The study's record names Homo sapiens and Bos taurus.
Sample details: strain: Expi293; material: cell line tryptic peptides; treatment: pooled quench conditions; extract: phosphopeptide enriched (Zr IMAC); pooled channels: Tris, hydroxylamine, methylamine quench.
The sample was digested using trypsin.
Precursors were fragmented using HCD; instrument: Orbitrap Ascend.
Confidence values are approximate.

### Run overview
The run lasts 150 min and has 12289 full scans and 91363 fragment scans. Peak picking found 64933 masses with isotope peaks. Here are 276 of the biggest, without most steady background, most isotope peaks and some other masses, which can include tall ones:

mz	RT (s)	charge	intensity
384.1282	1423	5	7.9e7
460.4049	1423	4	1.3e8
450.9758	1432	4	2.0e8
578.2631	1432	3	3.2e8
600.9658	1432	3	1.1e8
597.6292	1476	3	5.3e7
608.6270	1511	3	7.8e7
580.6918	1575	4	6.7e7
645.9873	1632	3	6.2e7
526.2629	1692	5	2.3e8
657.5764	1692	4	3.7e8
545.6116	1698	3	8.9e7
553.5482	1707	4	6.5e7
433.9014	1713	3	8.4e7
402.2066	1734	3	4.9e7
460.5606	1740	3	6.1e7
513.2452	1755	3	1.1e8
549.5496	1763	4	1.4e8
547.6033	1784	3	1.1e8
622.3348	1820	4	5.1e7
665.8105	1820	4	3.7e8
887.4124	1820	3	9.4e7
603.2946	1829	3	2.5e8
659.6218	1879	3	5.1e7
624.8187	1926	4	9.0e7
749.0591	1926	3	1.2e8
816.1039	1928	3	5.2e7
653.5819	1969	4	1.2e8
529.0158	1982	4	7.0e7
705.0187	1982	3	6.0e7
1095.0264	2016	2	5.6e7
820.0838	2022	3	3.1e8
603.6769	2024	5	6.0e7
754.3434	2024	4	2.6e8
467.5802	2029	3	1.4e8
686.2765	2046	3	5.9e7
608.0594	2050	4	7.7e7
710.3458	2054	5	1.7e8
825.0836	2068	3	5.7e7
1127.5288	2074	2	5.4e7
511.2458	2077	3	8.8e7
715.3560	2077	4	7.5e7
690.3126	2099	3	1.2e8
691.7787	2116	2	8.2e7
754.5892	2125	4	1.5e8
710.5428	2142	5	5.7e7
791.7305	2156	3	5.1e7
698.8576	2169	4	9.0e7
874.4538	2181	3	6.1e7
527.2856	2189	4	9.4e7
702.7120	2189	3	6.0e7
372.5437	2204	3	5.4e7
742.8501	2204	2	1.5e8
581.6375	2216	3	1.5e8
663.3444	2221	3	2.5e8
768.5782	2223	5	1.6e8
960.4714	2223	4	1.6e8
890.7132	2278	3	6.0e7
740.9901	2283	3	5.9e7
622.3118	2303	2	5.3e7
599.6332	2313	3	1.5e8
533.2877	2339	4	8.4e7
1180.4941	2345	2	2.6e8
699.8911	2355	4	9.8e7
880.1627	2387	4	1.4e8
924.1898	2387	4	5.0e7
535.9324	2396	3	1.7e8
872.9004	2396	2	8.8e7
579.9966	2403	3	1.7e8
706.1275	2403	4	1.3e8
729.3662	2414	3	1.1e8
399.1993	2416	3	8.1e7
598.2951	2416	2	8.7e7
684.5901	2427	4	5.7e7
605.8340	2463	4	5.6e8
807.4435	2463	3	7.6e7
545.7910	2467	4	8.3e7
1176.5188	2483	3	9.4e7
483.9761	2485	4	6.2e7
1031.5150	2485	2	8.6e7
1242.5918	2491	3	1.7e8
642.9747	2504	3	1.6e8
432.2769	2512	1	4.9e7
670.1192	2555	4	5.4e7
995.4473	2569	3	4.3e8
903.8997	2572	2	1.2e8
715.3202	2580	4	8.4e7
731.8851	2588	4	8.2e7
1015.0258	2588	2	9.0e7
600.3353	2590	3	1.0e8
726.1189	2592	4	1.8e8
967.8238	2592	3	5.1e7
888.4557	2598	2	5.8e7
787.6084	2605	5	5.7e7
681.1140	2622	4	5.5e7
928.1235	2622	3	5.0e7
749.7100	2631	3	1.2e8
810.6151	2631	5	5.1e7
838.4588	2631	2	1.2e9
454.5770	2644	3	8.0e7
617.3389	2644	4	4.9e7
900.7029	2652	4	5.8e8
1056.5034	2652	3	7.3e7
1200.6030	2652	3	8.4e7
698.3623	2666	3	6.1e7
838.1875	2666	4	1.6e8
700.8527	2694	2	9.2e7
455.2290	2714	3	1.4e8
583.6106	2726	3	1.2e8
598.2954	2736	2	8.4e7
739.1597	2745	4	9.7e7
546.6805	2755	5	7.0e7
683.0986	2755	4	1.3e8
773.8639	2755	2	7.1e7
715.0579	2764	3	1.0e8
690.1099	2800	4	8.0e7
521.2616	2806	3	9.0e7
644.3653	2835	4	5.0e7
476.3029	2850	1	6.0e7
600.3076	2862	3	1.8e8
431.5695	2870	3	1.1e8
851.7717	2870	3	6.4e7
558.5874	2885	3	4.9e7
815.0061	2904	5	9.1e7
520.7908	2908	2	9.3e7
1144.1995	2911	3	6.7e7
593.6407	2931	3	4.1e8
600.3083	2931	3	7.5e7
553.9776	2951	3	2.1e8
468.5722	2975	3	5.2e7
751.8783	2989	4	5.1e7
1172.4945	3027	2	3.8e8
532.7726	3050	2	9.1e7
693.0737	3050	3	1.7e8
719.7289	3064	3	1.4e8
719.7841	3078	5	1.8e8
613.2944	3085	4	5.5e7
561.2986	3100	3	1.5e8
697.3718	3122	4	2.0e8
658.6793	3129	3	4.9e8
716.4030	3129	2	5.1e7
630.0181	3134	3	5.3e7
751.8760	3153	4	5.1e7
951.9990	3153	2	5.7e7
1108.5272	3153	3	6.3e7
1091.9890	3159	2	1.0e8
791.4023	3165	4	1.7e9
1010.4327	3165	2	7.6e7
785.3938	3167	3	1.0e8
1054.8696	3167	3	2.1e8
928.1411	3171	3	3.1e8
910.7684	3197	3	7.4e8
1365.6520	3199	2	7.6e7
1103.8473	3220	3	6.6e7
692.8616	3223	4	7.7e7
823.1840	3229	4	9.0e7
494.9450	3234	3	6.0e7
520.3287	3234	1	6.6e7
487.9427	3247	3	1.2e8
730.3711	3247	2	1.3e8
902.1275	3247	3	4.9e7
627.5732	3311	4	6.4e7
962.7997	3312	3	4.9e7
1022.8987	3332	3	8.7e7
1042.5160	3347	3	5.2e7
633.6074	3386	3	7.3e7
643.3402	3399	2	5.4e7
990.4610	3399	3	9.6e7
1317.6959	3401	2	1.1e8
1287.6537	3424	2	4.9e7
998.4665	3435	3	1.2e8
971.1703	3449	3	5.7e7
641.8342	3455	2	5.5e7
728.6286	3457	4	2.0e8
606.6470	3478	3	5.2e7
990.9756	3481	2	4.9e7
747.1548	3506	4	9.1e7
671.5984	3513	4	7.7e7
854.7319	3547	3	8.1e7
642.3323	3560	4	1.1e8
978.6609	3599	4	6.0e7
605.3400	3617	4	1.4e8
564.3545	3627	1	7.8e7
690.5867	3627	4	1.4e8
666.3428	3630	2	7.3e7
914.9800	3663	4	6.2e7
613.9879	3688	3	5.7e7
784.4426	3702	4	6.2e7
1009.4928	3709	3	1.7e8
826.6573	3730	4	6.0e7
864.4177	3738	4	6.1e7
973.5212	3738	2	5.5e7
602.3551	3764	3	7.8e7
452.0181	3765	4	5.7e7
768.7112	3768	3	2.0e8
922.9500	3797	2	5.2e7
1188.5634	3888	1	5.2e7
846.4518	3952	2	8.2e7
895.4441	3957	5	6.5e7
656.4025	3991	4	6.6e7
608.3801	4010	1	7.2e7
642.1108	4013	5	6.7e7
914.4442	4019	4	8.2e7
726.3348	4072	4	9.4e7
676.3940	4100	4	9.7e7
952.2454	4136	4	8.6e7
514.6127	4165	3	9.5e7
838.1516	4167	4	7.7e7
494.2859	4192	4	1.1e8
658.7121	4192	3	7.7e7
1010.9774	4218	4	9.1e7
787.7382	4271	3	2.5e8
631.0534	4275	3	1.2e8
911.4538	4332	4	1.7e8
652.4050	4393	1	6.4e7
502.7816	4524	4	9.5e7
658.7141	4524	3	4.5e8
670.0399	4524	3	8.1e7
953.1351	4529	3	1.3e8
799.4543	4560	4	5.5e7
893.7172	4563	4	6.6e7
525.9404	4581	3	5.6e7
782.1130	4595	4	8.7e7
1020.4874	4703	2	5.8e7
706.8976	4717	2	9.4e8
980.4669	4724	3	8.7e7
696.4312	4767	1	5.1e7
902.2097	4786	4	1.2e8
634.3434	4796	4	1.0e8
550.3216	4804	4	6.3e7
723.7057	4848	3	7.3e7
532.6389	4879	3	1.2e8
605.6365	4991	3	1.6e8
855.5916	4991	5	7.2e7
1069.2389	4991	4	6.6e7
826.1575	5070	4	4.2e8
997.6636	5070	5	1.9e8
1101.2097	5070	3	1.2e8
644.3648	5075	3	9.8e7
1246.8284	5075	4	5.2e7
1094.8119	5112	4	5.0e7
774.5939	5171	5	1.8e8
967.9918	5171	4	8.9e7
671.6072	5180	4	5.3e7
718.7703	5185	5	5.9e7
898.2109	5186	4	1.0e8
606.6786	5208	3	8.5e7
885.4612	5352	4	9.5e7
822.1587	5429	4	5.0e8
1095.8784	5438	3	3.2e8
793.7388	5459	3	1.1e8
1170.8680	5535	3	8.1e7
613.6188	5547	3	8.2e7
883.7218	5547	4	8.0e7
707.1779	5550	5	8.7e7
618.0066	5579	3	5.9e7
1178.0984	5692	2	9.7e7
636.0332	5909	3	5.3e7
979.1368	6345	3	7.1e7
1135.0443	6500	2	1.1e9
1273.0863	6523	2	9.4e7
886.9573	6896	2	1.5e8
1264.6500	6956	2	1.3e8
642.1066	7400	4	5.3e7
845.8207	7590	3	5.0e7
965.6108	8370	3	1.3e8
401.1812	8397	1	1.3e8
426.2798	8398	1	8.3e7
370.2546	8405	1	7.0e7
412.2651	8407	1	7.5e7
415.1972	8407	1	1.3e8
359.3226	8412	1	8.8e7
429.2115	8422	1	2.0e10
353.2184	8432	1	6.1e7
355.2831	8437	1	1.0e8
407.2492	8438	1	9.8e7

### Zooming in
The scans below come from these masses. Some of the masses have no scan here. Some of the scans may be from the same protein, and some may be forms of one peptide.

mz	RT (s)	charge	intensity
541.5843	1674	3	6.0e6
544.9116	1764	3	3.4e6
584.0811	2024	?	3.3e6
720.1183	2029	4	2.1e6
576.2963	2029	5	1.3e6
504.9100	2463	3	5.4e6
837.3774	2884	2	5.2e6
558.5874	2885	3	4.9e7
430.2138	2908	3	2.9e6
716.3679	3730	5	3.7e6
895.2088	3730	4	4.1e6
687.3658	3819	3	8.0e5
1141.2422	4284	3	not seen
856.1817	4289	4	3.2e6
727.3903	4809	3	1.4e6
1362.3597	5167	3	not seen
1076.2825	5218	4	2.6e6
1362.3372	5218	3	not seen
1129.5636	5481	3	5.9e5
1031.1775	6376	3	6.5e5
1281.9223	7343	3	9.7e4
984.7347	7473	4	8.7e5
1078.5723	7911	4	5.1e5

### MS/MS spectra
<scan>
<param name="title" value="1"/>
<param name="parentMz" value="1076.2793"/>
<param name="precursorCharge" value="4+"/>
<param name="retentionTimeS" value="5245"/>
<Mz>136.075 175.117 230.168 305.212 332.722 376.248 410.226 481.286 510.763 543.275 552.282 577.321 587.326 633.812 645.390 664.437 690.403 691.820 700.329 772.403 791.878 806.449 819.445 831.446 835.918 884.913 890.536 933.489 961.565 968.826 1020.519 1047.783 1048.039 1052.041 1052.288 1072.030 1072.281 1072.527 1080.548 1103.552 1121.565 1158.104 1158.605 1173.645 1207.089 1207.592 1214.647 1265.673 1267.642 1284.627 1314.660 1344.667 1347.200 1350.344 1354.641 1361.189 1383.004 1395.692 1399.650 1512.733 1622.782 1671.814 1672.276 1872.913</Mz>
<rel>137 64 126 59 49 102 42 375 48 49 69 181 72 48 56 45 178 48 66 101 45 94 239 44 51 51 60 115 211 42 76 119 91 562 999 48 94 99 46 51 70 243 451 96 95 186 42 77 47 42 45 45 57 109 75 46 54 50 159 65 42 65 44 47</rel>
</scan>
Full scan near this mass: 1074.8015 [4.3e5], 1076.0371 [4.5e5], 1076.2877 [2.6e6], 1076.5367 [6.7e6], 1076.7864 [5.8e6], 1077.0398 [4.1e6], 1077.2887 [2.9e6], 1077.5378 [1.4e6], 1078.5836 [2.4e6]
Assigned peaks: 175.117 (y1 +R); 664.437 (y3 +GK(tmtpro)); 332.722 (y3²⁺); 890.536 (y5 +PE); 961.565 (y6 +A); 481.286 (y6²⁺); 1173.645 (y8 +PD); 587.326 (y8²⁺); 791.878 (y11²⁺ +S(ph)QN); 884.913 (y13²⁺ +AD); 1207.089 (y16²⁺ +PK(tmtpro)D); 1395.692 (y19²⁺ +YTI); 376.248 (b1 +(tmtpro)-A); 577.321 (b3 +SN); 690.403 (b4 +L); 819.445 (b5 +E); 933.489 (b6 +N); 1020.519 (b7 +S); 1121.565 (b8 +T); 1284.627 (b9 +Y); 1399.650 (b10 +D); 1512.733 (b11 +L); 835.918 (y13-H3PO4²⁺); 1158.104 (y16-H3PO4²⁺); 1214.647 (y17-H3PO4²⁺); 1103.552 (b8-H2O); 1872.913 (b14-NH3); 1072.030 (prec-NH3⁴⁺); 831.446 (internal PK(tmtpro)DAD); 136.075 (Y immonium); 305.212 (tag ion); 1072.281 (prec-NH3⁴⁺ 13C); 1072.527 (prec-NH3⁴⁺ 13C2); 1158.605 (y16-H3PO4²⁺ 13C); 1207.592 (y16²⁺ 13C)
Best match: (tmtpro)-ASNLENSTYDLYTIPK(tmtpro)DADS(ph)QNPDAPEGK(tmtpro)R
Confidence in the match: 0.99

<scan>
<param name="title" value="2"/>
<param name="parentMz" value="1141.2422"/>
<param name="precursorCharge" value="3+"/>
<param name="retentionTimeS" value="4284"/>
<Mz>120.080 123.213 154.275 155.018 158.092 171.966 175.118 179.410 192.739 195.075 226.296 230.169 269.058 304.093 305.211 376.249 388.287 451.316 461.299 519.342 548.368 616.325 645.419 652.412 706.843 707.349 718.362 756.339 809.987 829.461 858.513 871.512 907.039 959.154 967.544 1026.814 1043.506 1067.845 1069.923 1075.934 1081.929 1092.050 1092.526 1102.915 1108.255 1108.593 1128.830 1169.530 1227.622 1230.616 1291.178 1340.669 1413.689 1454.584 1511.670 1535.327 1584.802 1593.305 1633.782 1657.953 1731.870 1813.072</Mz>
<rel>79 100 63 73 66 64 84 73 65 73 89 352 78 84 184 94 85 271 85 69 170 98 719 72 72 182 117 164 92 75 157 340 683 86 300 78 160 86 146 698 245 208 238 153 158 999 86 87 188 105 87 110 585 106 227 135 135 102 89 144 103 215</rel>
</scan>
Assigned peaks: 451.316 (y1 +K(tmtpro)); 548.368 (y2 +P); 645.419 (y3 +P); 871.512 (y5 +PE); 652.412 (y6²⁺ +K(tmtpro)); 809.987 (y9²⁺ +PAF); 858.513 (y10²⁺ +P); 1813.072 (y11 +P); 907.039 (y11²⁺); 376.249 (b1 +(tmtpro)-A); 718.362 (b5-H3PO4); 1511.670 (b11-H3PO4); 756.339 (b11-H3PO4²⁺); 120.080 (F immonium); 305.211 (tag ion)
Best match: (tmtpro)-AASS(ph)DQLRDNS(ph)PPPAFK(tmtpro)PEPPK(tmtpro)
Confidence in the match: 0.60
Alternative assignments: (tmtpro)-AAS(ph)SDQLRDNS(ph)PPPAFK(tmtpro)PEPPK(tmtpro) - 0.35
The site of the modification is ambiguous.

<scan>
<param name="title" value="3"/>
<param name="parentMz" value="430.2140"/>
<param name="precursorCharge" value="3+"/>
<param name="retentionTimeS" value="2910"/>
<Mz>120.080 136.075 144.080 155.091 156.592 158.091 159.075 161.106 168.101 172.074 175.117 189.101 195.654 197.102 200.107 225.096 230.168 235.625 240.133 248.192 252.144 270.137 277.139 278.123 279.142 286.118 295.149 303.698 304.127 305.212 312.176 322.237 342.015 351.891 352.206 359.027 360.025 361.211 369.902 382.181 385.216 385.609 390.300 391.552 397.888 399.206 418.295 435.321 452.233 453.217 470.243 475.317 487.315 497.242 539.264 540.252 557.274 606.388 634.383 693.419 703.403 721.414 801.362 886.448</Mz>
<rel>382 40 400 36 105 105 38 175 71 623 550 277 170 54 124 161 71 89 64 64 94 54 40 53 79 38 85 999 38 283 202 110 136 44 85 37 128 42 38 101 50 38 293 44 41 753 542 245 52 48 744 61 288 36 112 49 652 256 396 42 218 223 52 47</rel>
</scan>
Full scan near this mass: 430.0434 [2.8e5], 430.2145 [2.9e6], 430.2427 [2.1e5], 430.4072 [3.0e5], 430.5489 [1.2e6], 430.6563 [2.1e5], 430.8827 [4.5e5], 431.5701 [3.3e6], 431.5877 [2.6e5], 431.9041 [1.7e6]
Assigned peaks: 175.117 (y1 +R); 312.176 (y2 +H); 156.592 (y2²⁺); 399.206 (y3 +S); 200.107 (y3²⁺); 470.243 (y4 +A); 235.625 (y4²⁺); 557.274 (y5 +S); 279.142 (y5²⁺); 418.295 (b1 +(tmtpro)-I); 158.091 (y1-NH3); 295.149 (y2-NH3); 382.181 (y3-NH3); 452.233 (y4-H2O); 453.217 (y4-NH3); 539.264 (y5-H2O); 540.252 (y5-NH3); 270.137 (y5-H2O²⁺); 487.315 (b2-H3PO4); 634.383 (b3-H3PO4); 721.414 (b4-H3PO4); 390.300 (a1); 159.075 (internal SA); 197.102 (internal SH-CO); 225.096 (internal SH); 120.080 (F immonium); 305.212 (tag ion)
Best match: (tmtpro)-IS(ph)FSASHR
Confidence in the match: 0.99

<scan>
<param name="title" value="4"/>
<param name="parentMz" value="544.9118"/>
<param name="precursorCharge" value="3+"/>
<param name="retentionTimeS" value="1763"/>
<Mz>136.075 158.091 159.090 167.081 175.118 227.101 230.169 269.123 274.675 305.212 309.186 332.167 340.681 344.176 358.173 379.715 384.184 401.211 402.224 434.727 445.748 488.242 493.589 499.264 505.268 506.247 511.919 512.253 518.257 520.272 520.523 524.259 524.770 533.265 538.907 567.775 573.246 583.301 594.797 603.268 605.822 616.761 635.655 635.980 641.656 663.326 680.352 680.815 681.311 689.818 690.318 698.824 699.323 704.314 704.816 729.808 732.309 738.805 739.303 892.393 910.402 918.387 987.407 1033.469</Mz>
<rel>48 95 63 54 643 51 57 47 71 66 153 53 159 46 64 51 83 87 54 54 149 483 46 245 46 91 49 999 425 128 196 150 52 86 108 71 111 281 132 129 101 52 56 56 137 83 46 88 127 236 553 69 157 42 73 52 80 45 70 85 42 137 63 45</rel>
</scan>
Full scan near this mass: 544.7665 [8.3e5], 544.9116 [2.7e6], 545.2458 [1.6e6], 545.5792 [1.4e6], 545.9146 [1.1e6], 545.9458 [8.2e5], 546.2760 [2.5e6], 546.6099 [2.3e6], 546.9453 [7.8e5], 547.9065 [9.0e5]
Assigned peaks: 175.118 (y1 +R); 401.211 (y3 +PE); 488.242 (y4 +S); 603.268 (y5 +D); 732.309 (y6 +E); 918.387 (y7 +W); 274.675 (b2²⁺ +(tmtpro)-SR); 358.173 (b3²⁺ +S(ph)); 573.246 (b6²⁺ +WED); 616.761 (b7²⁺ +S); 729.808 (b9²⁺ +PE); 158.091 (y1-NH3); 384.184 (y3-NH3); 987.407 (y8-H3PO4); 309.186 (b3-H3PO4²⁺); 402.224 (b4-H3PO4²⁺); 524.259 (b6-H3PO4²⁺); 567.775 (b7-H3PO4²⁺); 680.815 (b9-H3PO4²⁺); 512.253 (prec-H3PO4³⁺); 538.907 (prec-H2O³⁺); 227.101 (internal PE); 159.090 (W immonium); 305.212 (tag ion); 681.311 (b9-H3PO4²⁺ 13C)
Best match: (tmtpro)-SRS(ph)WEDSPER
Confidence in the match: 0.90
Alternative assignments: (tmtpro)-S(ph)RSWEDSPER - 0.05
The site of the modification is ambiguous.

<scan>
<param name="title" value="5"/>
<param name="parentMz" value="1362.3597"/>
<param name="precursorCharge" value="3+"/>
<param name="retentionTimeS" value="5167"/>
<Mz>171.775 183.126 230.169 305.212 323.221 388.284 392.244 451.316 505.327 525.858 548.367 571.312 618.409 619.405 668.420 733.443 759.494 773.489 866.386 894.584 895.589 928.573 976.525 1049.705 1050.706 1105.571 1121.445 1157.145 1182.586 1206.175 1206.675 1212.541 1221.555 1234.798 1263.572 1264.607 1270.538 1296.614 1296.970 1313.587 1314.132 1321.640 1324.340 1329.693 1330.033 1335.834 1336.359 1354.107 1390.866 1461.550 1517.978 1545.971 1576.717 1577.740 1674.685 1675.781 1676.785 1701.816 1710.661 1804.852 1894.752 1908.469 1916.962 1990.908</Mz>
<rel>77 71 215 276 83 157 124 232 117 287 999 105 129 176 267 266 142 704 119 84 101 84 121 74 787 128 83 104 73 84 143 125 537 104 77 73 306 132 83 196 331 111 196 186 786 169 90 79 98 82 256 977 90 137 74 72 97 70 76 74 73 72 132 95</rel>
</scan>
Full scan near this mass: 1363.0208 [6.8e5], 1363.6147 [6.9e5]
Assigned peaks: 451.316 (y1 +K(tmtpro)); 548.367 (y2 +P); 619.405 (y3 +A); 733.443 (y4 +N); 976.525 (y6 +QD); 1105.571 (y7 +E); 1321.640 (y9 +SE); 1674.685 (y12 +GES(ph)); 1270.538 (y20²⁺); 392.244 (b1 +(tmtpro)-S); 505.327 (b2 +I); 618.409 (b3 +L); 1050.706 (b4 +K(tmtpro)); 525.858 (b4²⁺); 1234.798 (b6 +PS); 1335.834 (b7 +T); 668.420 (b7²⁺); 1545.971 (b9 +PI); 773.489 (b9²⁺); 1206.175 (b17²⁺); 1676.785 (b25²⁺); 1576.717 (y12-H3PO4); 1675.781 (y13-H3PO4); 1804.852 (y14-H3PO4); 1990.908 (y16-H3PO4); 1221.555 (y20-H3PO4²⁺); 1517.978 (a9); 1329.693 (prec-H3PO4³⁺); 305.212 (tag ion); 1206.675 (b17²⁺ 13C); 1330.033 (prec-H3PO4³⁺ 13C)
Best match: (tmtpro)-SILK(tmtpro)PSTPIPPQEGEEVGES(ph)SEEQDNAPK(tmtpro)
Confidence in the match: 0.95
Alternative assignments: (tmtpro)-SILK(tmtpro)PSTPIPPQEGEEVGESS(ph)EEQDNAPK(tmtpro) - 0.05
The site of the modification is ambiguous.

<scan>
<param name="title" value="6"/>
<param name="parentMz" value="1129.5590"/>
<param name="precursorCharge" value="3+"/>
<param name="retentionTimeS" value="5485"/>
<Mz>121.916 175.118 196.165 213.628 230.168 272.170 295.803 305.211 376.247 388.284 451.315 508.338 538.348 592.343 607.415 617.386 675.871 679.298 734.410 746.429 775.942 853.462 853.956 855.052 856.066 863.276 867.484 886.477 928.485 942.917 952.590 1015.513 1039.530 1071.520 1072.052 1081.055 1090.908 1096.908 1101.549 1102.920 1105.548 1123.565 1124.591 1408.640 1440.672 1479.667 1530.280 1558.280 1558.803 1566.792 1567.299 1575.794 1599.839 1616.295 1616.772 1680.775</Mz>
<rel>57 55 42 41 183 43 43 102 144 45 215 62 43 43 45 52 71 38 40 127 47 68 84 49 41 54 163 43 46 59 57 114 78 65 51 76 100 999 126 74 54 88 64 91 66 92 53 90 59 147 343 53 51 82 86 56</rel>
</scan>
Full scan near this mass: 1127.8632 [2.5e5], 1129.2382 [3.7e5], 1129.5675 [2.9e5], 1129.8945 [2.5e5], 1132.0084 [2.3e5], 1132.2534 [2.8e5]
Assigned peaks: 451.315 (y1 +K(tmtpro)); 928.485 (y5); 1015.513 (y6 +S); 376.247 (b1 +(tmtpro)-A); 617.386 (b3 +QL); 746.429 (b4 +E); 853.462 (b12²⁺); 305.211 (tag ion)
Best match: (tmtpro)-AQLEPLQQHLQDS(ph)QQEISSMQMK(tmtpro) via the M+1 peak
Confidence in the match: 0.75
Alternative assignments: (tmtpro)-AQLEPLQQHLQDSQQEIS(ph)SMQMK(tmtpro) via the M+1 peak - 0.05
The site of the modification is ambiguous.

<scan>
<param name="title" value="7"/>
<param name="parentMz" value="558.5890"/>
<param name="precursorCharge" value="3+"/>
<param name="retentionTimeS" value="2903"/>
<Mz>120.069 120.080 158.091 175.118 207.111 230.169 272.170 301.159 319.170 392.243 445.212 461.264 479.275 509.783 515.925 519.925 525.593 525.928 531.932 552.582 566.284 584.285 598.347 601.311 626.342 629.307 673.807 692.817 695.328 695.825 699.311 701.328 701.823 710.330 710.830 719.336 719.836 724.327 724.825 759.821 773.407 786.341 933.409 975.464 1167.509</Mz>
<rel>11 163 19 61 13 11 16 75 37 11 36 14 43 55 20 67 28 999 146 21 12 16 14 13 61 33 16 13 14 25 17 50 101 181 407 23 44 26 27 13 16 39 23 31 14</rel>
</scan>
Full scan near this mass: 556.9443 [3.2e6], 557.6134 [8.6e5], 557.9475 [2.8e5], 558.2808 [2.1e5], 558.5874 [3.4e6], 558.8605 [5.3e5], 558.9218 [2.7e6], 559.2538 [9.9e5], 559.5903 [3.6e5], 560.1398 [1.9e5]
Assigned peaks: 175.118 (y1 +R); 319.170 (y3 +GS); 392.243 (b1 +(tmtpro)-S); 479.275 (b2 +S); 626.342 (b3 +F); 773.407 (b4 +F); 975.464 (b6 +SD); 566.284 (b7²⁺ +R); 158.091 (y1-NH3); 301.159 (y3-H2O); 445.212 (y5-H3PO4); 601.311 (y6-H3PO4); 461.264 (b2-H2O); 629.307 (b9-H3PO4²⁺); 701.328 (b11-H3PO4²⁺); 598.347 (a3); 525.928 (prec-H3PO4³⁺); 552.582 (prec-H2O³⁺); 120.080 (F immonium)
Best match: (tmtpro)-SSFFSDRGS(ph)GSR
Confidence in the match: 0.98

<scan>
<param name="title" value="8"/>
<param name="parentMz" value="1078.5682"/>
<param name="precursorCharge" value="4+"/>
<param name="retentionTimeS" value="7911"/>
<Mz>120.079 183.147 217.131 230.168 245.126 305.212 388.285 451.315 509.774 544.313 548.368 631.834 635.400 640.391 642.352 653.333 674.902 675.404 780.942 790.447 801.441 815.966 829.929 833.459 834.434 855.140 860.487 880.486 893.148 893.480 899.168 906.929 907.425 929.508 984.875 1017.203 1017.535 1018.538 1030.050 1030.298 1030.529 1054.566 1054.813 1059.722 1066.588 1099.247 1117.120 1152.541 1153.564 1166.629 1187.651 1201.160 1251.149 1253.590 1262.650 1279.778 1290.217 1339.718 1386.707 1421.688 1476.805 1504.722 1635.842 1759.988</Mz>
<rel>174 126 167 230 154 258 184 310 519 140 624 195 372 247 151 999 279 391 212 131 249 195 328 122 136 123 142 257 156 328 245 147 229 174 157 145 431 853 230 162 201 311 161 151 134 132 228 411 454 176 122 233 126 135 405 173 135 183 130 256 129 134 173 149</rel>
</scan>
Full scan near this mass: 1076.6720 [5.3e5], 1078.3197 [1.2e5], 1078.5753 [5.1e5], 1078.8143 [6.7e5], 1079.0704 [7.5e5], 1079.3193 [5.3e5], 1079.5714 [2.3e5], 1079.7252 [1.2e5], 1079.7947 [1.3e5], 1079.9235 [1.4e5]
Assigned peaks: 451.315 (y1 +K(tmtpro)); 548.368 (y2 +P); 635.400 (y3 +S); 1018.538 (y7); 509.774 (y7²⁺); 1262.650 (y9 +PF); 631.834 (y9²⁺); 1279.778 (b6); 640.391 (b6²⁺); 829.929 (b9²⁺ +S(ph)PD); 893.148 (b15³⁺); 1017.203 (b18³⁺ +PFQ); 674.902 (b7-H3PO4²⁺); 780.942 (b9-H3PO4²⁺); 1290.217 (b15-H3PO4²⁺); 120.079 (F immonium); 305.212 (tag ion); 675.404 (b7-H3PO4²⁺ 13C); 893.480 (b15³⁺ 13C); 1017.535 (b18³⁺ 13C)
Best match: (tmtpro)-SINK(tmtpro)LDS(ph)PDPFK(tmtpro)LNDPFQPFPGNDSPK(tmtpro)
Confidence in the match: 0.90

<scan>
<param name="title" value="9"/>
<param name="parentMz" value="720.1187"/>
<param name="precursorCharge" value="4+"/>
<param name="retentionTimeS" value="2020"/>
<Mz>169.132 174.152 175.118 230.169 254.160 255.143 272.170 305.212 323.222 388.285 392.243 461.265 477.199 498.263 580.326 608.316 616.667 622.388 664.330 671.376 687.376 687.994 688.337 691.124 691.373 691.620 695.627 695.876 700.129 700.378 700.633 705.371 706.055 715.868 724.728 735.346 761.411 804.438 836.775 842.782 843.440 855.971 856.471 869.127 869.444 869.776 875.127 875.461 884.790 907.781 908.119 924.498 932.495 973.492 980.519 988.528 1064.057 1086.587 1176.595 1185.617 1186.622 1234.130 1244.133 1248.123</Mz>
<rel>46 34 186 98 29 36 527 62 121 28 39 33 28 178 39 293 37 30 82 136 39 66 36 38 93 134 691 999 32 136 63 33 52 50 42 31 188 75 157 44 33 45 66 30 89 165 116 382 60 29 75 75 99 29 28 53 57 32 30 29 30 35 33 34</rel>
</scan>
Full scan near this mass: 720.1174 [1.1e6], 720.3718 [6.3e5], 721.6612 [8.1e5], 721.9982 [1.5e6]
Assigned peaks: 175.118 (y1 +R); 272.170 (y2 +P); 498.263 (y4 +PE); 973.492 (y13²⁺); 392.243 (b1 +(tmtpro)-S); 608.316 (b3 +SE); 705.371 (b4 +P); 804.438 (b5 +V); 932.495 (b6 +Q); 706.055 (b13³⁺); 869.444 (b17³⁺); 254.160 (y2-H2O); 255.143 (y2-NH3); 1176.595 (y7-H2O); 855.971 (y12-H3PO4²⁺); 924.498 (y13-H3PO4²⁺); 988.528 (y14-H3PO4²⁺); 1086.587 (y16-H3PO4²⁺); 461.265 (b2-H2O); 580.326 (a3); 695.627 (prec-H3PO4⁴⁺); 715.868 (prec-NH3⁴⁺); 305.212 (tag ion); 695.876 (prec-H3PO4⁴⁺ 13C); 856.471 (y12-H3PO4²⁺ 13C); 869.776 (b17³⁺ 13C)
Best match: (tmtpro)-SSEPVQHEESIRK(tmtpro)PS(ph)PEPR
Confidence in the match: 0.85
Alternative assignments: (tmtpro)-SSEPVQHEES(ph)IRK(tmtpro)PSPEPR - 0.10
The site of the modification is ambiguous.

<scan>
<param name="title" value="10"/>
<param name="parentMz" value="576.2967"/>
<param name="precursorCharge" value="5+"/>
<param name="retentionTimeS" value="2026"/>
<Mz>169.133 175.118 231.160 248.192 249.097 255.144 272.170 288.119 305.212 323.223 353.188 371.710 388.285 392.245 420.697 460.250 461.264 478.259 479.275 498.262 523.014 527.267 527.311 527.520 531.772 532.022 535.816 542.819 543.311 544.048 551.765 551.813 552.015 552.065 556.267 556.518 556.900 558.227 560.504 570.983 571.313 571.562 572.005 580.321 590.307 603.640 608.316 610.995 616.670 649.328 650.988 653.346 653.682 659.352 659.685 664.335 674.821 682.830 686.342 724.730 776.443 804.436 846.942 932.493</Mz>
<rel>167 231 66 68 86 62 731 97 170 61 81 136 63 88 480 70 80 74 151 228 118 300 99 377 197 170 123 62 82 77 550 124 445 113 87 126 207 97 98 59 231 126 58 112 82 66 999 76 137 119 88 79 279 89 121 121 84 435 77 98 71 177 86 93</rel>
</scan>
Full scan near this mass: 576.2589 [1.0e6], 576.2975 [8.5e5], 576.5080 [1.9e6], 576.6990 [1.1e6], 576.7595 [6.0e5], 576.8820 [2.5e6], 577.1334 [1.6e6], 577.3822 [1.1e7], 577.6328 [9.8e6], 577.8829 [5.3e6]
Same neutral mass as scan 9, at another charge and at about the same time. The peaks in common include that scan's b1, b3, b5, b6, y1, y2 and y4.
Assigned peaks: 175.118 (y1 +R); 272.170 (y2 +P); 498.262 (y4 +PE); 603.640 (y12³⁺); 649.328 (y13³⁺ +H); 392.245 (b1 +(tmtpro)-S); 479.275 (b2 +S); 608.316 (b3 +E); 804.436 (b5 +PV); 932.493 (b6 +Q); 255.144 (y2-NH3); 664.335 (y6-H3PO4); 461.264 (b2-H2O); 590.307 (b3-H2O); 580.321 (a3); 776.443 (a5); 305.212 (tag ion)
Best match: (tmtpro)-SSEPVQHEESIRK(tmtpro)PS(ph)PEPR
Confidence in the match: 0.95

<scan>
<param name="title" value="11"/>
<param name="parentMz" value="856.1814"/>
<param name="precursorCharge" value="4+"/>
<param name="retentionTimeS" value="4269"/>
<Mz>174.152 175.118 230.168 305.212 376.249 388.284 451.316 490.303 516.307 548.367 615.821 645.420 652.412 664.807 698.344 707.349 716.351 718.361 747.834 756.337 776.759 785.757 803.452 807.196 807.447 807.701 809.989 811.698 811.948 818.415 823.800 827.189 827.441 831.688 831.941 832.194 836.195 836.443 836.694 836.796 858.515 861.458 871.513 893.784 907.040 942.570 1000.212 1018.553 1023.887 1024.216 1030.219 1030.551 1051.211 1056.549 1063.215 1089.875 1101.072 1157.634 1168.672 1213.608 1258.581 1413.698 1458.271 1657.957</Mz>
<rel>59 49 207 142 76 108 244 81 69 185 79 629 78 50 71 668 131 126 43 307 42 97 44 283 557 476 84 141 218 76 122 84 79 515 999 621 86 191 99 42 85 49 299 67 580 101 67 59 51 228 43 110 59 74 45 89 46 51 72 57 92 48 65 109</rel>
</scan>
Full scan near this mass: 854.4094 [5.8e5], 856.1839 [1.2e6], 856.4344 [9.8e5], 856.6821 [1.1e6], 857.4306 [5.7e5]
Assigned peaks: 451.316 (y1 +K(tmtpro)); 548.367 (y2 +P); 645.420 (y3 +P); 871.513 (y5 +PE); 652.412 (y6²⁺ +K(tmtpro)); 809.989 (y9²⁺ +PAF); 858.515 (y10²⁺ +P); 907.040 (y11²⁺ +P); 376.249 (b1 +(tmtpro)-A); 664.807 (b9²⁺); 516.307 (b3-H3PO4); 718.361 (b5-H3PO4); 615.821 (b9-H3PO4²⁺); 756.337 (b11-H3PO4²⁺); 831.688 (prec-H3PO4⁴⁺); 942.570 (internal PPPAFK(tmtpro)); 305.212 (tag ion); 831.941 (prec-H3PO4⁴⁺ 13C); 832.194 (prec-H3PO4⁴⁺ 13C2)
Best match: (tmtpro)-AAS(ph)SDQLRDNS(ph)PPPAFK(tmtpro)PEPPK(tmtpro)
Confidence in the match: 0.75
Alternative assignments: (tmtpro)-AASS(ph)DQLRDNS(ph)PPPAFK(tmtpro)PEPPK(tmtpro) - 0.25
The site of the modification is ambiguous.

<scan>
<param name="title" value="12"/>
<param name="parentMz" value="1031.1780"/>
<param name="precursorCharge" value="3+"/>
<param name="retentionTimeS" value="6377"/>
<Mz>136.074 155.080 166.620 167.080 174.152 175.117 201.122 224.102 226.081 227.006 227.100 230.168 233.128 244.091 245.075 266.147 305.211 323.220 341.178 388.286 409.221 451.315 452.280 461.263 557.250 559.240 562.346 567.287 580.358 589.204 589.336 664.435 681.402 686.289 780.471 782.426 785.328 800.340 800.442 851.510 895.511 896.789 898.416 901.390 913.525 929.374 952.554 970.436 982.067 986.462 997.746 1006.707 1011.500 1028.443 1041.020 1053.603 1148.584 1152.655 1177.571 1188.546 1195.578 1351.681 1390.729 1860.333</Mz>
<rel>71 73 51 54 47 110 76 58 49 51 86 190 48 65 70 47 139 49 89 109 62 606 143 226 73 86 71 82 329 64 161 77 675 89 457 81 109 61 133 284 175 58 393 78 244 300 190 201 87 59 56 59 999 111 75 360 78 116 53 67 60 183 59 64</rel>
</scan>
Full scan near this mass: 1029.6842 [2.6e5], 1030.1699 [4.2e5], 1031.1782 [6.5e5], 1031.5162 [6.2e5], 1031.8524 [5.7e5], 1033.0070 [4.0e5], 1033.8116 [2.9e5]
Assigned peaks: 451.315 (y1 +K(tmtpro)); 580.358 (y2 +E); 681.402 (y3 +T); 780.471 (y4 +V); 851.510 (y5 +A); 952.554 (y6 +T); 1053.603 (y7 +T); 1041.020 (y17²⁺); 559.240 (b2 +(tmtpro)-SS(ph)); 785.328 (b4 +PE); 898.416 (b5 +L); 1011.500 (b6 +L); 1195.578 (b8 +PS); 1351.681 (b10 +GV); 562.346 (y2-H2O); 461.263 (b2-H3PO4); 800.442 (b5-H3PO4); 913.525 (b6-H3PO4); 1177.571 (b8-H2O); 201.122 (internal VT); 226.081 (internal EN-H2O); 227.100 (internal PE); 244.091 (internal EN); 245.075 (internal DE); 341.178 (internal PSGV); 557.250 (internal PSGVTD); 305.211 (tag ion)
Best match: (tmtpro)-SS(ph)PELLPSGVTDENEVTTAVTEK(tmtpro)
Confidence in the match: 0.85
Alternative assignments: (tmtpro)-S(ph)SPELLPSGVTDENEVTTAVTEK(tmtpro) - 0.15
The site of the modification is ambiguous.

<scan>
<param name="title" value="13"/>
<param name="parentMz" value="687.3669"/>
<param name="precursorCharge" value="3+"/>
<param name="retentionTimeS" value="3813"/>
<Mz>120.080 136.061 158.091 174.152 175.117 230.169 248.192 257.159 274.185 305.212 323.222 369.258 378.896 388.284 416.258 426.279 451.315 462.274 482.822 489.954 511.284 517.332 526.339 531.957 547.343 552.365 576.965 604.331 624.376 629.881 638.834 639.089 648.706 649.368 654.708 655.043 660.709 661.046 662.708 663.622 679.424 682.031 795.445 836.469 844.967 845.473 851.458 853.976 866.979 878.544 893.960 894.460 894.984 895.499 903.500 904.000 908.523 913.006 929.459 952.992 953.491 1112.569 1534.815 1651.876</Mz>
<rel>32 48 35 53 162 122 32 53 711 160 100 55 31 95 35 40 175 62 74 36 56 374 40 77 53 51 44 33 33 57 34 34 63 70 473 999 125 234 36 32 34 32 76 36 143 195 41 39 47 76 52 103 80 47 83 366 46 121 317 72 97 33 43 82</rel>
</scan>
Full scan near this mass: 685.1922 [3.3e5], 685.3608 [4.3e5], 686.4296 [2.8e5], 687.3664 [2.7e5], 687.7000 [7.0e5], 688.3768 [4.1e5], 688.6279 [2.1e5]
Assigned peaks: 175.117 (y1 +R); 274.185 (y2 +V); 929.459 (y9); 369.258 (b1²⁺ +(tmtpro)-K(tmtpro)); 426.279 (b2²⁺ +N); 482.822 (b3²⁺ +L); 893.960 (b11²⁺); 158.091 (y1-NH3); 257.159 (y2-NH3); 517.332 (b4-H3PO4²⁺); 629.881 (b7-H3PO4²⁺); 679.424 (b8-H3PO4²⁺); 844.967 (b11-H3PO4²⁺); 654.708 (prec-H3PO4³⁺); 305.212 (tag ion); 655.043 (prec-H3PO4³⁺ 13C); 845.473 (b11-H3PO4²⁺ 13C); 894.460 (b11²⁺ 13C)
Best match: (tmtpro)-K(tmtpro)NLS(ph)PGAVESDVR
Confidence in the match: 0.99

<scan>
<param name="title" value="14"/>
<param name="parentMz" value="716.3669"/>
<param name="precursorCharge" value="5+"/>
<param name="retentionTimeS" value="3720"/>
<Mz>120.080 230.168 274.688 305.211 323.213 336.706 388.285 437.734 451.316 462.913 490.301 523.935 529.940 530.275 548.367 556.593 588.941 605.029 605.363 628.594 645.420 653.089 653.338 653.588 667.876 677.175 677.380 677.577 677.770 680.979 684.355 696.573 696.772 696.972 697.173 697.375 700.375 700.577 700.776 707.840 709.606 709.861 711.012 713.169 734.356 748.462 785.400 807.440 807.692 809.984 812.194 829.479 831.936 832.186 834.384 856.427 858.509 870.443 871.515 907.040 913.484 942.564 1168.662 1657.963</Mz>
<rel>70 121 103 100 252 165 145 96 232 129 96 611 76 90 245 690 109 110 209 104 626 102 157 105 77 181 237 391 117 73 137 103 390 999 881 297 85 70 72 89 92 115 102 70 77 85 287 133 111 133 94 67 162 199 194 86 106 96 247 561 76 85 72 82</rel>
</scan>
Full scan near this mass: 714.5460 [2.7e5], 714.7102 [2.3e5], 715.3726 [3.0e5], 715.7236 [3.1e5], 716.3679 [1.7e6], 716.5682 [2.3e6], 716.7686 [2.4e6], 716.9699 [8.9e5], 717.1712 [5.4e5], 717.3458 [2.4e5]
Assigned peaks: 451.316 (y1 +K(tmtpro)); 548.367 (y2 +P); 274.688 (y2²⁺); 645.420 (y3 +P); 323.213 (y3²⁺); 871.515 (y5 +PE); 809.984 (y9²⁺); 858.509 (y10²⁺ +P); 907.040 (y11²⁺ +P); 605.029 (y11³⁺); 336.706 (b4-H3PO4²⁺); 437.734 (b6-H3PO4²⁺); 834.384 (b12-H3PO4²⁺); 696.772 (prec-H3PO4⁵⁺); 748.462 (internal PAFK(tmtpro)); 942.564 (internal PPPAFK(tmtpro)); 120.080 (F immonium); 305.211 (tag ion); 605.363 (y11³⁺ 13C); 696.972 (prec-H3PO4⁵⁺ 13C); 697.173 (prec-H3PO4⁵⁺ 13C2); 697.375 (prec-H3PO4⁵⁺ 13C3)
Best match: (tmtpro)-RAAS(ph)SDQLRDNS(ph)PPPAFK(tmtpro)PEPPK(tmtpro)
Confidence in the match: 0.80
Alternative assignments: (tmtpro)-RAASS(ph)DQLRDNS(ph)PPPAFK(tmtpro)PEPPK(tmtpro) - 0.05
The site of the modification is ambiguous.

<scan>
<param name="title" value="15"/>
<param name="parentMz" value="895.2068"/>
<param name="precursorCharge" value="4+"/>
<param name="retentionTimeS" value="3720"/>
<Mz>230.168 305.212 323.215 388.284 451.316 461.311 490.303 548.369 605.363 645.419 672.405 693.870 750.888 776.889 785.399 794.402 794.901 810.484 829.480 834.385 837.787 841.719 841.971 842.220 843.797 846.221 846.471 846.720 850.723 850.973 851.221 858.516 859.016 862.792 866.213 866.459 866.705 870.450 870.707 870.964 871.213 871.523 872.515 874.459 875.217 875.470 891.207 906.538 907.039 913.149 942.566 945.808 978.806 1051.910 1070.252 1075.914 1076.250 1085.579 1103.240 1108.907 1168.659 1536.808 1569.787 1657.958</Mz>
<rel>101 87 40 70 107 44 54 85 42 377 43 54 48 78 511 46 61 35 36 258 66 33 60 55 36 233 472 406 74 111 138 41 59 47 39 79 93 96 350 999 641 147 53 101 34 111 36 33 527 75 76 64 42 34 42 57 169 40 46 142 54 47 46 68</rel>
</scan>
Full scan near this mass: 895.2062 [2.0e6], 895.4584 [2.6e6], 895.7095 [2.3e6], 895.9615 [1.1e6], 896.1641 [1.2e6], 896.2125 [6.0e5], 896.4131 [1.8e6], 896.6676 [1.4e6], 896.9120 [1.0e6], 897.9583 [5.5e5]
Assigned peaks: 451.316 (y1 +K(tmtpro)); 548.369 (y2 +P); 645.419 (y3 +P); 323.215 (y3²⁺); 871.523 (y5 +PE); 858.516 (y10²⁺); 907.039 (y11²⁺ +P); 461.311 (b1 +(tmtpro)-R); 672.405 (b4-H2O); 874.459 (b6-H3PO4); 693.870 (b10-H3PO4²⁺); 750.888 (b11-H3PO4²⁺); 834.385 (b12-H3PO4²⁺); 870.707 (prec-H3PO4⁴⁺); 942.566 (internal PPPAFK(tmtpro)); 305.212 (tag ion); 859.016 (y10²⁺ 13C); 870.964 (prec-H3PO4⁴⁺ 13C); 871.213 (prec-H3PO4⁴⁺ 13C2); 875.470 (b6-H3PO4 13C)
Best match: (tmtpro)-RAASS(ph)DQLRDNS(ph)PPPAFK(tmtpro)PEPPK(tmtpro)
Confidence in the match: 0.50
Alternative assignments: (tmtpro)-RAAS(ph)SDQLRDNS(ph)PPPAFK(tmtpro)PEPPK(tmtpro) - 0.40
The site of the modification is ambiguous.

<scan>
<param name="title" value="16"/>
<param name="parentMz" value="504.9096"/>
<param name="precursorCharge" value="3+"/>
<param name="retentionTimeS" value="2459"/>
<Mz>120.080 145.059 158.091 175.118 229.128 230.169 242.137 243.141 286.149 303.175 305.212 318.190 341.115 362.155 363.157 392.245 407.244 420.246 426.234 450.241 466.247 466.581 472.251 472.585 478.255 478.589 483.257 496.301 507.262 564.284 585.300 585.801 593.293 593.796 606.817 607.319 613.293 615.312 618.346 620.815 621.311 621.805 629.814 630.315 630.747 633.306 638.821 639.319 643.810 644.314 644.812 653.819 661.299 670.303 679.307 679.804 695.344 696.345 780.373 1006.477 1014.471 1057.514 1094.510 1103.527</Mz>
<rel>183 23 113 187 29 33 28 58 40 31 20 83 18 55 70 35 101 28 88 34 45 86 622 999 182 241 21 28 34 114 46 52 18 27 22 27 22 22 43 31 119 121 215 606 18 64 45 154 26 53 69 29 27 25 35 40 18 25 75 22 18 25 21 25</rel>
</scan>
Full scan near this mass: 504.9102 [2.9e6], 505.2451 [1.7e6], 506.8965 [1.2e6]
Assigned peaks: 175.118 (y1 +R); 303.175 (y3 +GA); 450.241 (y4 +F); 507.262 (y5 +G); 564.284 (y6 +G); 392.245 (b1 +(tmtpro)-S); 318.190 (b3²⁺ +SR); 158.091 (y1-NH3); 229.128 (y2-NH3); 286.149 (y3-NH3); 633.306 (y7-H3PO4); 780.373 (y8-H3PO4); 618.346 (b3-NH3); 426.234 (b5-H3PO4²⁺); 483.257 (b7-H3PO4²⁺); 585.300 (b9-H3PO4²⁺); 620.815 (b10-H3PO4²⁺); 661.299 (b10-NH3²⁺); 472.251 (prec-H3PO4³⁺); 120.080 (F immonium); 305.212 (tag ion); 472.585 (prec-H3PO4³⁺ 13C); 585.801 (b9-H3PO4²⁺ 13C)
Best match: (tmtpro)-SSRFS(ph)GGFGAR
Confidence in the match: 0.99

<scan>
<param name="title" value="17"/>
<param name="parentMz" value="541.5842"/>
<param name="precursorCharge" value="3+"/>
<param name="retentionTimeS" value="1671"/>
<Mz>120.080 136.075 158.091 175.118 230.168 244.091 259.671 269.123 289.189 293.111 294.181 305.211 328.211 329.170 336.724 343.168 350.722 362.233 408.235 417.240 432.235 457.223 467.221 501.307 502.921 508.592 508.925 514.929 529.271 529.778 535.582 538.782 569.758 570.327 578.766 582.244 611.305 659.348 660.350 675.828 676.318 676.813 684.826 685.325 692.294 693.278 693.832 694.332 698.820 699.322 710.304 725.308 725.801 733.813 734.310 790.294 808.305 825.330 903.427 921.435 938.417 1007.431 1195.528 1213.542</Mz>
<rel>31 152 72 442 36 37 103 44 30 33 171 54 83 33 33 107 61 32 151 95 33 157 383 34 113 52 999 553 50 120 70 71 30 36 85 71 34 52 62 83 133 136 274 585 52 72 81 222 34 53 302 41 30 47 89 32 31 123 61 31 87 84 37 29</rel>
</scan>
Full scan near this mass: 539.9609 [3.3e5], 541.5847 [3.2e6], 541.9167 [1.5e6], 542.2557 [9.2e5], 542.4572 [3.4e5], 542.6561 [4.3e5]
Assigned peaks: 175.118 (y1 +R); 467.221 (y3 +YE); 582.244 (y4 +D); 710.304 (y5 +Q); 825.330 (y6 +D); 938.417 (y7 +I); 362.233 (b1 +(tmtpro)-G); 259.671 (b2²⁺ +R); 685.325 (b3 +S(ph)); 343.168 (b3²⁺); 457.223 (b5²⁺ +ID); 578.766 (b7²⁺ +QD); 158.091 (y1-NH3); 692.294 (y5-H2O); 693.278 (y5-NH3); 808.305 (y6-NH3); 1007.431 (y8-H3PO4); 501.307 (b2-NH3); 294.181 (b3-H3PO4²⁺); 350.722 (b4-H3PO4²⁺); 408.235 (b5-H3PO4²⁺); 529.778 (b7-H3PO4²⁺); 569.758 (b7-H2O²⁺); 611.305 (b8-H3PO4²⁺); 675.828 (b9-H3PO4²⁺); 508.925 (prec-H3PO4³⁺); 535.582 (prec-H2O³⁺); 244.091 (internal DQ); 293.111 (internal YE); 136.075 (Y immonium); 305.211 (tag ion)
Best match: (tmtpro)-GRS(ph)IDQDYER
Confidence in the match: 0.99

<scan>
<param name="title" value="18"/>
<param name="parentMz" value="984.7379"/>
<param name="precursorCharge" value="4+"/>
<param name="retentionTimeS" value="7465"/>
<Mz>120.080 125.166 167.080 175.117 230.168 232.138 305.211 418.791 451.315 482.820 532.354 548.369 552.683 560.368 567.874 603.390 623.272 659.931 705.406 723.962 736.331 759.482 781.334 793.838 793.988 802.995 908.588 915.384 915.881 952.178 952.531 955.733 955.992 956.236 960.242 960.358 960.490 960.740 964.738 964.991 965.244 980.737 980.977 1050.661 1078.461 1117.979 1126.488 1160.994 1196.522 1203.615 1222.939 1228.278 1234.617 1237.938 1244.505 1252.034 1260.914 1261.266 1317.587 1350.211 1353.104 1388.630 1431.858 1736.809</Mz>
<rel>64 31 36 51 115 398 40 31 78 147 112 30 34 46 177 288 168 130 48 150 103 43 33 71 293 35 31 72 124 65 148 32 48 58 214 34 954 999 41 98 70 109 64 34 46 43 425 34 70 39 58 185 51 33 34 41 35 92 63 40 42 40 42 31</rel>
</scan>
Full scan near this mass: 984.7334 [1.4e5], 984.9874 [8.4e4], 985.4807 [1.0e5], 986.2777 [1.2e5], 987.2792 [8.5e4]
Assigned peaks: 175.117 (y1 +R); 232.138 (y2 +G); 623.272 (y5 +EFD); 1244.505 (y10); 736.331 (y12²⁺ +RA); 793.838 (y13²⁺ +D); 915.384 (y15²⁺ +QD); 1126.488 (y19²⁺); 418.791 (b2²⁺ +(tmtpro)-K(tmtpro)V); 482.820 (b3²⁺ +Q); 532.354 (b4²⁺ +V); 567.874 (b5²⁺ +A); 603.390 (b6²⁺ +A); 659.931 (b7²⁺ +L); 723.962 (b8²⁺ +Q); 759.482 (b9²⁺ +A); 1117.979 (y19-NH3²⁺); 1160.994 (y20-H3PO4²⁺); 1196.522 (y21-H3PO4²⁺); 793.988 (b10-H3PO4²⁺); 960.242 (prec-H3PO4⁴⁺); 120.080 (F immonium); 305.211 (tag ion); 915.881 (y15²⁺ 13C)
Best match: (tmtpro)-K(tmtpro)VQVAALQAS(ph)PPLDQDDRAFEVMDEFDGR
Confidence in the match: 0.99

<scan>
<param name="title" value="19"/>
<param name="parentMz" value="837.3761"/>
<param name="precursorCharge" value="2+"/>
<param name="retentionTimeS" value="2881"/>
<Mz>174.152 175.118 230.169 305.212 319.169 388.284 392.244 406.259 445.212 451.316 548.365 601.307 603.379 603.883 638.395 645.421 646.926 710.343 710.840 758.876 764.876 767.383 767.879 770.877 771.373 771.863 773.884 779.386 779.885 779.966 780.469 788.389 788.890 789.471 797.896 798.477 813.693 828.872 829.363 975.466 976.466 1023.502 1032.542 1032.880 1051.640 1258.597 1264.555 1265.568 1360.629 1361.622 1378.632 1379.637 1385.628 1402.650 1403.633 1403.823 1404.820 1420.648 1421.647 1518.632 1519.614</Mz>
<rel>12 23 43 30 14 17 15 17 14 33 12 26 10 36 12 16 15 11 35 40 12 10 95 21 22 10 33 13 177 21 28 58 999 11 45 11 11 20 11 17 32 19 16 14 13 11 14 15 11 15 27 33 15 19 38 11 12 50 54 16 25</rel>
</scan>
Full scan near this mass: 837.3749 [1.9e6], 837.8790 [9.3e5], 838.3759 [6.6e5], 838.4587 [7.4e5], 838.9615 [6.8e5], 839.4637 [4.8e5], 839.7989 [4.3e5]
Same neutral mass as scan 7, at another charge and at about the same time. The peaks in common include scan 7's b1, b6, y1 and y3.
Assigned peaks: 175.118 (y1 +R); 319.169 (y3 +GS); 392.244 (b1 +(tmtpro)-S); 975.466 (b6); 445.212 (y5-H3PO4); 601.307 (y6-H3PO4); 788.389 (prec-H3PO4²⁺); 828.872 (prec-NH3²⁺); 305.212 (tag ion)
Best match: (tmtpro)-SSFFSDRGS(ph)GSR
Confidence in the match: 0.75
Alternative assignments: (tmtpro)-SSFFSDRGSGS(ph)R - 0.15
The site of the modification is ambiguous.

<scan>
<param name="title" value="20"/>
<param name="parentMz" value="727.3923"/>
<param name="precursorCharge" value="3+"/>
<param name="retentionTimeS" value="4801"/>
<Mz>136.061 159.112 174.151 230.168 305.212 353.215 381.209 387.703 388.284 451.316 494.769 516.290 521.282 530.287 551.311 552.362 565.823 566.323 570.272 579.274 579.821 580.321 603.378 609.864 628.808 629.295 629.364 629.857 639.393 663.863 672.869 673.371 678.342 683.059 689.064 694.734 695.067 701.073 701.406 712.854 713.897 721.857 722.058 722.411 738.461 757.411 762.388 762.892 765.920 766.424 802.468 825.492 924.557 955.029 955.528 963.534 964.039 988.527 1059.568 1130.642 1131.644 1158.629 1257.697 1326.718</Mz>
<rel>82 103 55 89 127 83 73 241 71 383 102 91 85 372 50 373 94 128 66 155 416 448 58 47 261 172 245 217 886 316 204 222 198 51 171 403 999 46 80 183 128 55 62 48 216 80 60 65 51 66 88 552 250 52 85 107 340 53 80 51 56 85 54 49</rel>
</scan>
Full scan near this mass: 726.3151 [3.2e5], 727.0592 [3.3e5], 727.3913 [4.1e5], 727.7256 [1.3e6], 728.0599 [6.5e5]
Assigned peaks: 451.316 (y1 +K(tmtpro)); 552.362 (y2 +T); 639.393 (y3 +S); 738.461 (y4 +V); 825.492 (y5 +S); 924.557 (y6 +V); 579.274 (b7²⁺); 628.808 (b8²⁺ +V); 678.342 (b9²⁺ +V); 721.857 (b10²⁺ +S); 387.703 (b4-H3PO4²⁺); 988.527 (b6-H3PO4); 494.769 (b6-H3PO4²⁺); 1059.568 (b7-H3PO4); 530.287 (b7-H3PO4²⁺); 570.272 (b7-H2O²⁺); 1158.629 (b8-H3PO4); 579.821 (b8-H3PO4²⁺); 1257.697 (b9-H3PO4); 672.869 (b10-H3PO4²⁺); 712.854 (b10-H2O²⁺); 762.388 (b11-H2O²⁺); 765.920 (b12-H3PO4²⁺); 694.734 (prec-H3PO4³⁺); 305.212 (tag ion); 580.321 (b8-H3PO4²⁺ 13C); 673.371 (b10-H3PO4²⁺ 13C); 762.892 (b11-H2O²⁺ 13C); 766.424 (b12-H3PO4²⁺ 13C)
Best match: (tmtpro)-S(ph)REDLTAVVSVSTK(tmtpro)
Confidence in the match: 0.90
Alternative assignments: (tmtpro)-SREDLT(ph)AVVSVSTK(tmtpro) - 0.05
The site of the modification is ambiguous.

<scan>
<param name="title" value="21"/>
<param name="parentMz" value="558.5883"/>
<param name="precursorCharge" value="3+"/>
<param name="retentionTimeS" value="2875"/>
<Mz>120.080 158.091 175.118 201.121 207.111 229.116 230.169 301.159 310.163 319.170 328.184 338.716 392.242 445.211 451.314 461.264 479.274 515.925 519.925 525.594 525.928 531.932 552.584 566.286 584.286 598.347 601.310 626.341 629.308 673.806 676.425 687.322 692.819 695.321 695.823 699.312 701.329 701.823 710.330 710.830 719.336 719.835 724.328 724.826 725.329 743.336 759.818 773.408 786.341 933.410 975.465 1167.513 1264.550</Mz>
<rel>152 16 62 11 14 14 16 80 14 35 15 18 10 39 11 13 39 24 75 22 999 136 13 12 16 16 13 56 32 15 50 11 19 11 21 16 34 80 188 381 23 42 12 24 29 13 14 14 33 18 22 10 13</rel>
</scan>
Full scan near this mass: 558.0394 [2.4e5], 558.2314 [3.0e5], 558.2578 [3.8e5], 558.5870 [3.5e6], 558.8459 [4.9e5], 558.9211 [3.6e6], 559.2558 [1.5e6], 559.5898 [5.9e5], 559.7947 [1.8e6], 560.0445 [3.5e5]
Same precursor as scan 7 and at about the same time. Shared peaks include scan 7's b1, b2, b3, b4, b6, b7²⁺, y1 and y3.
Assigned peaks: 175.118 (y1 +R); 319.170 (y3 +GS); 392.242 (b1 +(tmtpro)-S); 479.274 (b2 +S); 626.341 (b3 +F); 773.408 (b4 +F); 975.465 (b6 +SD); 566.286 (b7²⁺ +R); 158.091 (y1-NH3); 301.159 (y3-H2O); 445.211 (y5-H3PO4); 601.310 (y6-H3PO4); 461.264 (b2-H2O); 629.308 (b9-H3PO4²⁺); 701.329 (b11-H3PO4²⁺); 598.347 (a3); 525.928 (prec-H3PO4³⁺); 552.584 (prec-H2O³⁺); 120.080 (F immonium)
Best match: (tmtpro)-SSFFSDRGS(ph)GSR
Confidence in the match: 0.98

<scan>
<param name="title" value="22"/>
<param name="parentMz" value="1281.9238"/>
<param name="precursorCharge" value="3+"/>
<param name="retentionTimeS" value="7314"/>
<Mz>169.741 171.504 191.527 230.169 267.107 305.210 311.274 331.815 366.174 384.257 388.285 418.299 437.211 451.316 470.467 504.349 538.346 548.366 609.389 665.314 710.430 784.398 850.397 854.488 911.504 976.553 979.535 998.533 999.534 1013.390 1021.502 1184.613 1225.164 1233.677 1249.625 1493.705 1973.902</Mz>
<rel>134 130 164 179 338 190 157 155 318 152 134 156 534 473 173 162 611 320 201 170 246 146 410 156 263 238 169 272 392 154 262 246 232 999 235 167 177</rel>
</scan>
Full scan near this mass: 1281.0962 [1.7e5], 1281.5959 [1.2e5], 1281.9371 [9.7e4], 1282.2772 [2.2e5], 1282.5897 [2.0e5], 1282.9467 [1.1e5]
Assigned peaks: 451.316 (y1 +K(tmtpro)); 538.346 (y2 +S); 609.389 (y3 +A); 710.430 (y4 +T); 854.488 (y6 +GS); 911.504 (y7 +G); 998.533 (y8 +S); 267.107 (b2 +(ac)-SH); 366.174 (b3 +V); 437.211 (b4 +A); 665.314 (b6 +VE); 850.397 (b8 +NA); 305.210 (tag ion)
Best match: (ac)-SHVAVENALGLDQQFAGLDLNS(ph)SDNQSGGSTASK(tmtpro)
Confidence in the match: 0.45
Alternative assignments: (ac)-SHVAVENALGLDQQFAGLDLNSS(ph)DNQSGGSTASK(tmtpro) - 0.45
The site of the modification is ambiguous.

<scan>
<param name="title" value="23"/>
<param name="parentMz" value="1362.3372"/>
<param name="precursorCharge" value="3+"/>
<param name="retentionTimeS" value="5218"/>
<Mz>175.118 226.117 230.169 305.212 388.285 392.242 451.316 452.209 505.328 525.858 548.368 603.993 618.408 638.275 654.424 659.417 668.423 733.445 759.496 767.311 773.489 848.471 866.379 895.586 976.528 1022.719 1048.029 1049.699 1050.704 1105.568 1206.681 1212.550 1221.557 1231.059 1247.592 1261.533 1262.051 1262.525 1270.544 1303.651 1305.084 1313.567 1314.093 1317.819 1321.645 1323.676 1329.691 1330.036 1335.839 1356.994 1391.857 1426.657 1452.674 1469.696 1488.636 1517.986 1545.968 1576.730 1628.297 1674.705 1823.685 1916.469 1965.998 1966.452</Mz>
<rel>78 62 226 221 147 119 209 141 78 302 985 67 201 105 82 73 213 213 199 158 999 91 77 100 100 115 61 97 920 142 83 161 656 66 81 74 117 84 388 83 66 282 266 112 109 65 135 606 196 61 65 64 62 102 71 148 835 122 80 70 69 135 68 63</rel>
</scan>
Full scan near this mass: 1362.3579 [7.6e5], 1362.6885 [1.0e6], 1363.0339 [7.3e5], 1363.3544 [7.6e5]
The same precursor as scan 5. The peaks in common include scan 5's y1, y2, y4, y6, y7, y9, y12 and y20²⁺.
Assigned peaks: 451.316 (y1 +K(tmtpro)); 548.368 (y2 +P); 733.445 (y4 +NA); 848.471 (y5 +D); 976.528 (y6 +Q); 1105.568 (y7 +E); 1321.645 (y9 +SE); 1488.636 (y10 +S(ph)); 1674.705 (y12 +GE); 1270.544 (y20²⁺); 392.242 (b1 +(tmtpro)-S); 505.328 (b2 +I); 618.408 (b3 +L); 1050.704 (b4 +K(tmtpro)); 525.858 (b4²⁺); 1335.839 (b7 +PST); 668.423 (b7²⁺); 1545.968 (b9 +PI); 773.489 (b9²⁺); 1576.730 (y12-H3PO4); 1221.557 (y20-H3PO4²⁺); 1261.533 (y20-H2O²⁺); 1317.819 (b7-H2O); 659.417 (b7-H2O²⁺); 1517.986 (a9); 1329.691 (prec-H3PO4³⁺); 226.117 (internal PQ); 452.209 (internal PPQE); 638.275 (internal PPQEGE); 305.212 (tag ion); 1330.036 (prec-H3PO4³⁺ 13C)
Best match: (tmtpro)-SILK(tmtpro)PSTPIPPQEGEEVGES(ph)SEEQDNAPK(tmtpro)
Confidence in the match: 0.80
Alternative assignments: (tmtpro)-SILK(tmtpro)PSTPIPPQEGEEVGESS(ph)EEQDNAPK(tmtpro) - 0.10
The site of the modification is ambiguous.

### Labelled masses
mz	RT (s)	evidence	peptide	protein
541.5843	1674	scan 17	(tmtpro)-GRS(ph)IDQDYER	TJP2
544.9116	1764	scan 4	(tmtpro)-SRS(ph)WEDSPER (site uncertain)	TJP2
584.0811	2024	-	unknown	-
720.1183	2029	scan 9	(tmtpro)-SSEPVQHEESIRK(tmtpro)PS(ph)PEPR (site uncertain)	TJP2
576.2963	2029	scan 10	(tmtpro)-SSEPVQHEESIRK(tmtpro)PS(ph)PEPR	TJP2
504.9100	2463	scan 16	(tmtpro)-SSRFS(ph)GGFGAR	DDX3X
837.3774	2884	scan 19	(tmtpro)-SSFFSDRGS(ph)GSR (site uncertain)	DDX3X
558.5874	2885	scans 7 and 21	(tmtpro)-SSFFSDRGS(ph)GSR	DDX3X
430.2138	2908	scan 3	(tmtpro)-IS(ph)FSASHR	PTS
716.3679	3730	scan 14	(tmtpro)-RAAS(ph)SDQLRDNS(ph)PPPAFK(tmtpro)PEPPK(tmtpro) (site uncertain)	TJP2
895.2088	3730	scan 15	(tmtpro)-RAASS(ph)DQLRDNS(ph)PPPAFK(tmtpro)PEPPK(tmtpro) (site uncertain)	TJP2
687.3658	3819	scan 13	(tmtpro)-K(tmtpro)NLS(ph)PGAVESDVR	COPA
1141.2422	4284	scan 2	(tmtpro)-AASS(ph)DQLRDNS(ph)PPPAFK(tmtpro)PEPPK(tmtpro) (site uncertain)	TJP2
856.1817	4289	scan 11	(tmtpro)-AAS(ph)SDQLRDNS(ph)PPPAFK(tmtpro)PEPPK(tmtpro) (site uncertain)	TJP2
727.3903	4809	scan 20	(tmtpro)-S(ph)REDLTAVVSVSTK(tmtpro) (site uncertain)	TJP2
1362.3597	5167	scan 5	(tmtpro)-SILK(tmtpro)PSTPIPPQEGEEVGES(ph)SEEQDNAPK(tmtpro) (site uncertain)	TJP2
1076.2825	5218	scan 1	(tmtpro)-ASNLENSTYDLYTIPK(tmtpro)DADS(ph)QNPDAPEGK(tmtpro)R	COPA
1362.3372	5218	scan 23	(tmtpro)-SILK(tmtpro)PSTPIPPQEGEEVGES(ph)SEEQDNAPK(tmtpro) (site uncertain)	TJP2
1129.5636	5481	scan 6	(tmtpro)-AQLEPLQQHLQDS(ph)QQEISSMQMK(tmtpro) via the M+1 peak (uncertain)	EPS15, if the peptide is right
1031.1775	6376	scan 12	(tmtpro)-SS(ph)PELLPSGVTDENEVTTAVTEK(tmtpro) (site uncertain)	EPS15
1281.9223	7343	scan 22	(ac)-SHVAVENALGLDQQFAGLDLNS(ph)SDNQSGGSTASK(tmtpro) (site uncertain)	DDX3X
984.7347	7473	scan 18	(tmtpro)-K(tmtpro)VQVAALQAS(ph)PPLDQDDRAFEVMDEFDGR	TJP2
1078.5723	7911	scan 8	(tmtpro)-SINK(tmtpro)LDS(ph)PDPFK(tmtpro)LNDPFQPFPGNDSPK(tmtpro)	EPS15

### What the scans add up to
- Scans 1 and 13: 2 peptides of Coatomer subunit alpha (COPA, P53621). These scans cover residues 170-182 and 383-412 of its 1224 residues.
- Scans 2, 4, 5, 9, 10, 11, 14, 15, 17, 18, 20 and 23: 8 peptides of Tight junction protein 2 (TJP2, Q9UDY2). These scans cover residues 121-149, 168-177, 242-251, 702-715, 952-970, 975-997 and 1048-1076 of its 1190 residues.
- Scans 7, 16, 19, 21 and 22: 3 peptides of ATP-dependent RNA helicase DDX3X (DDX3X, O00571). These scans cover residues 2-35, 82-93 and 590-600 of its 662 residues.
- Scans 8 and 12: 2 peptides of Epidermal growth factor receptor substrate 15 (EPS15, P42566). These scans cover residues 562-584 and 790-816 of its 896 residues. Scan 6 may belong here too.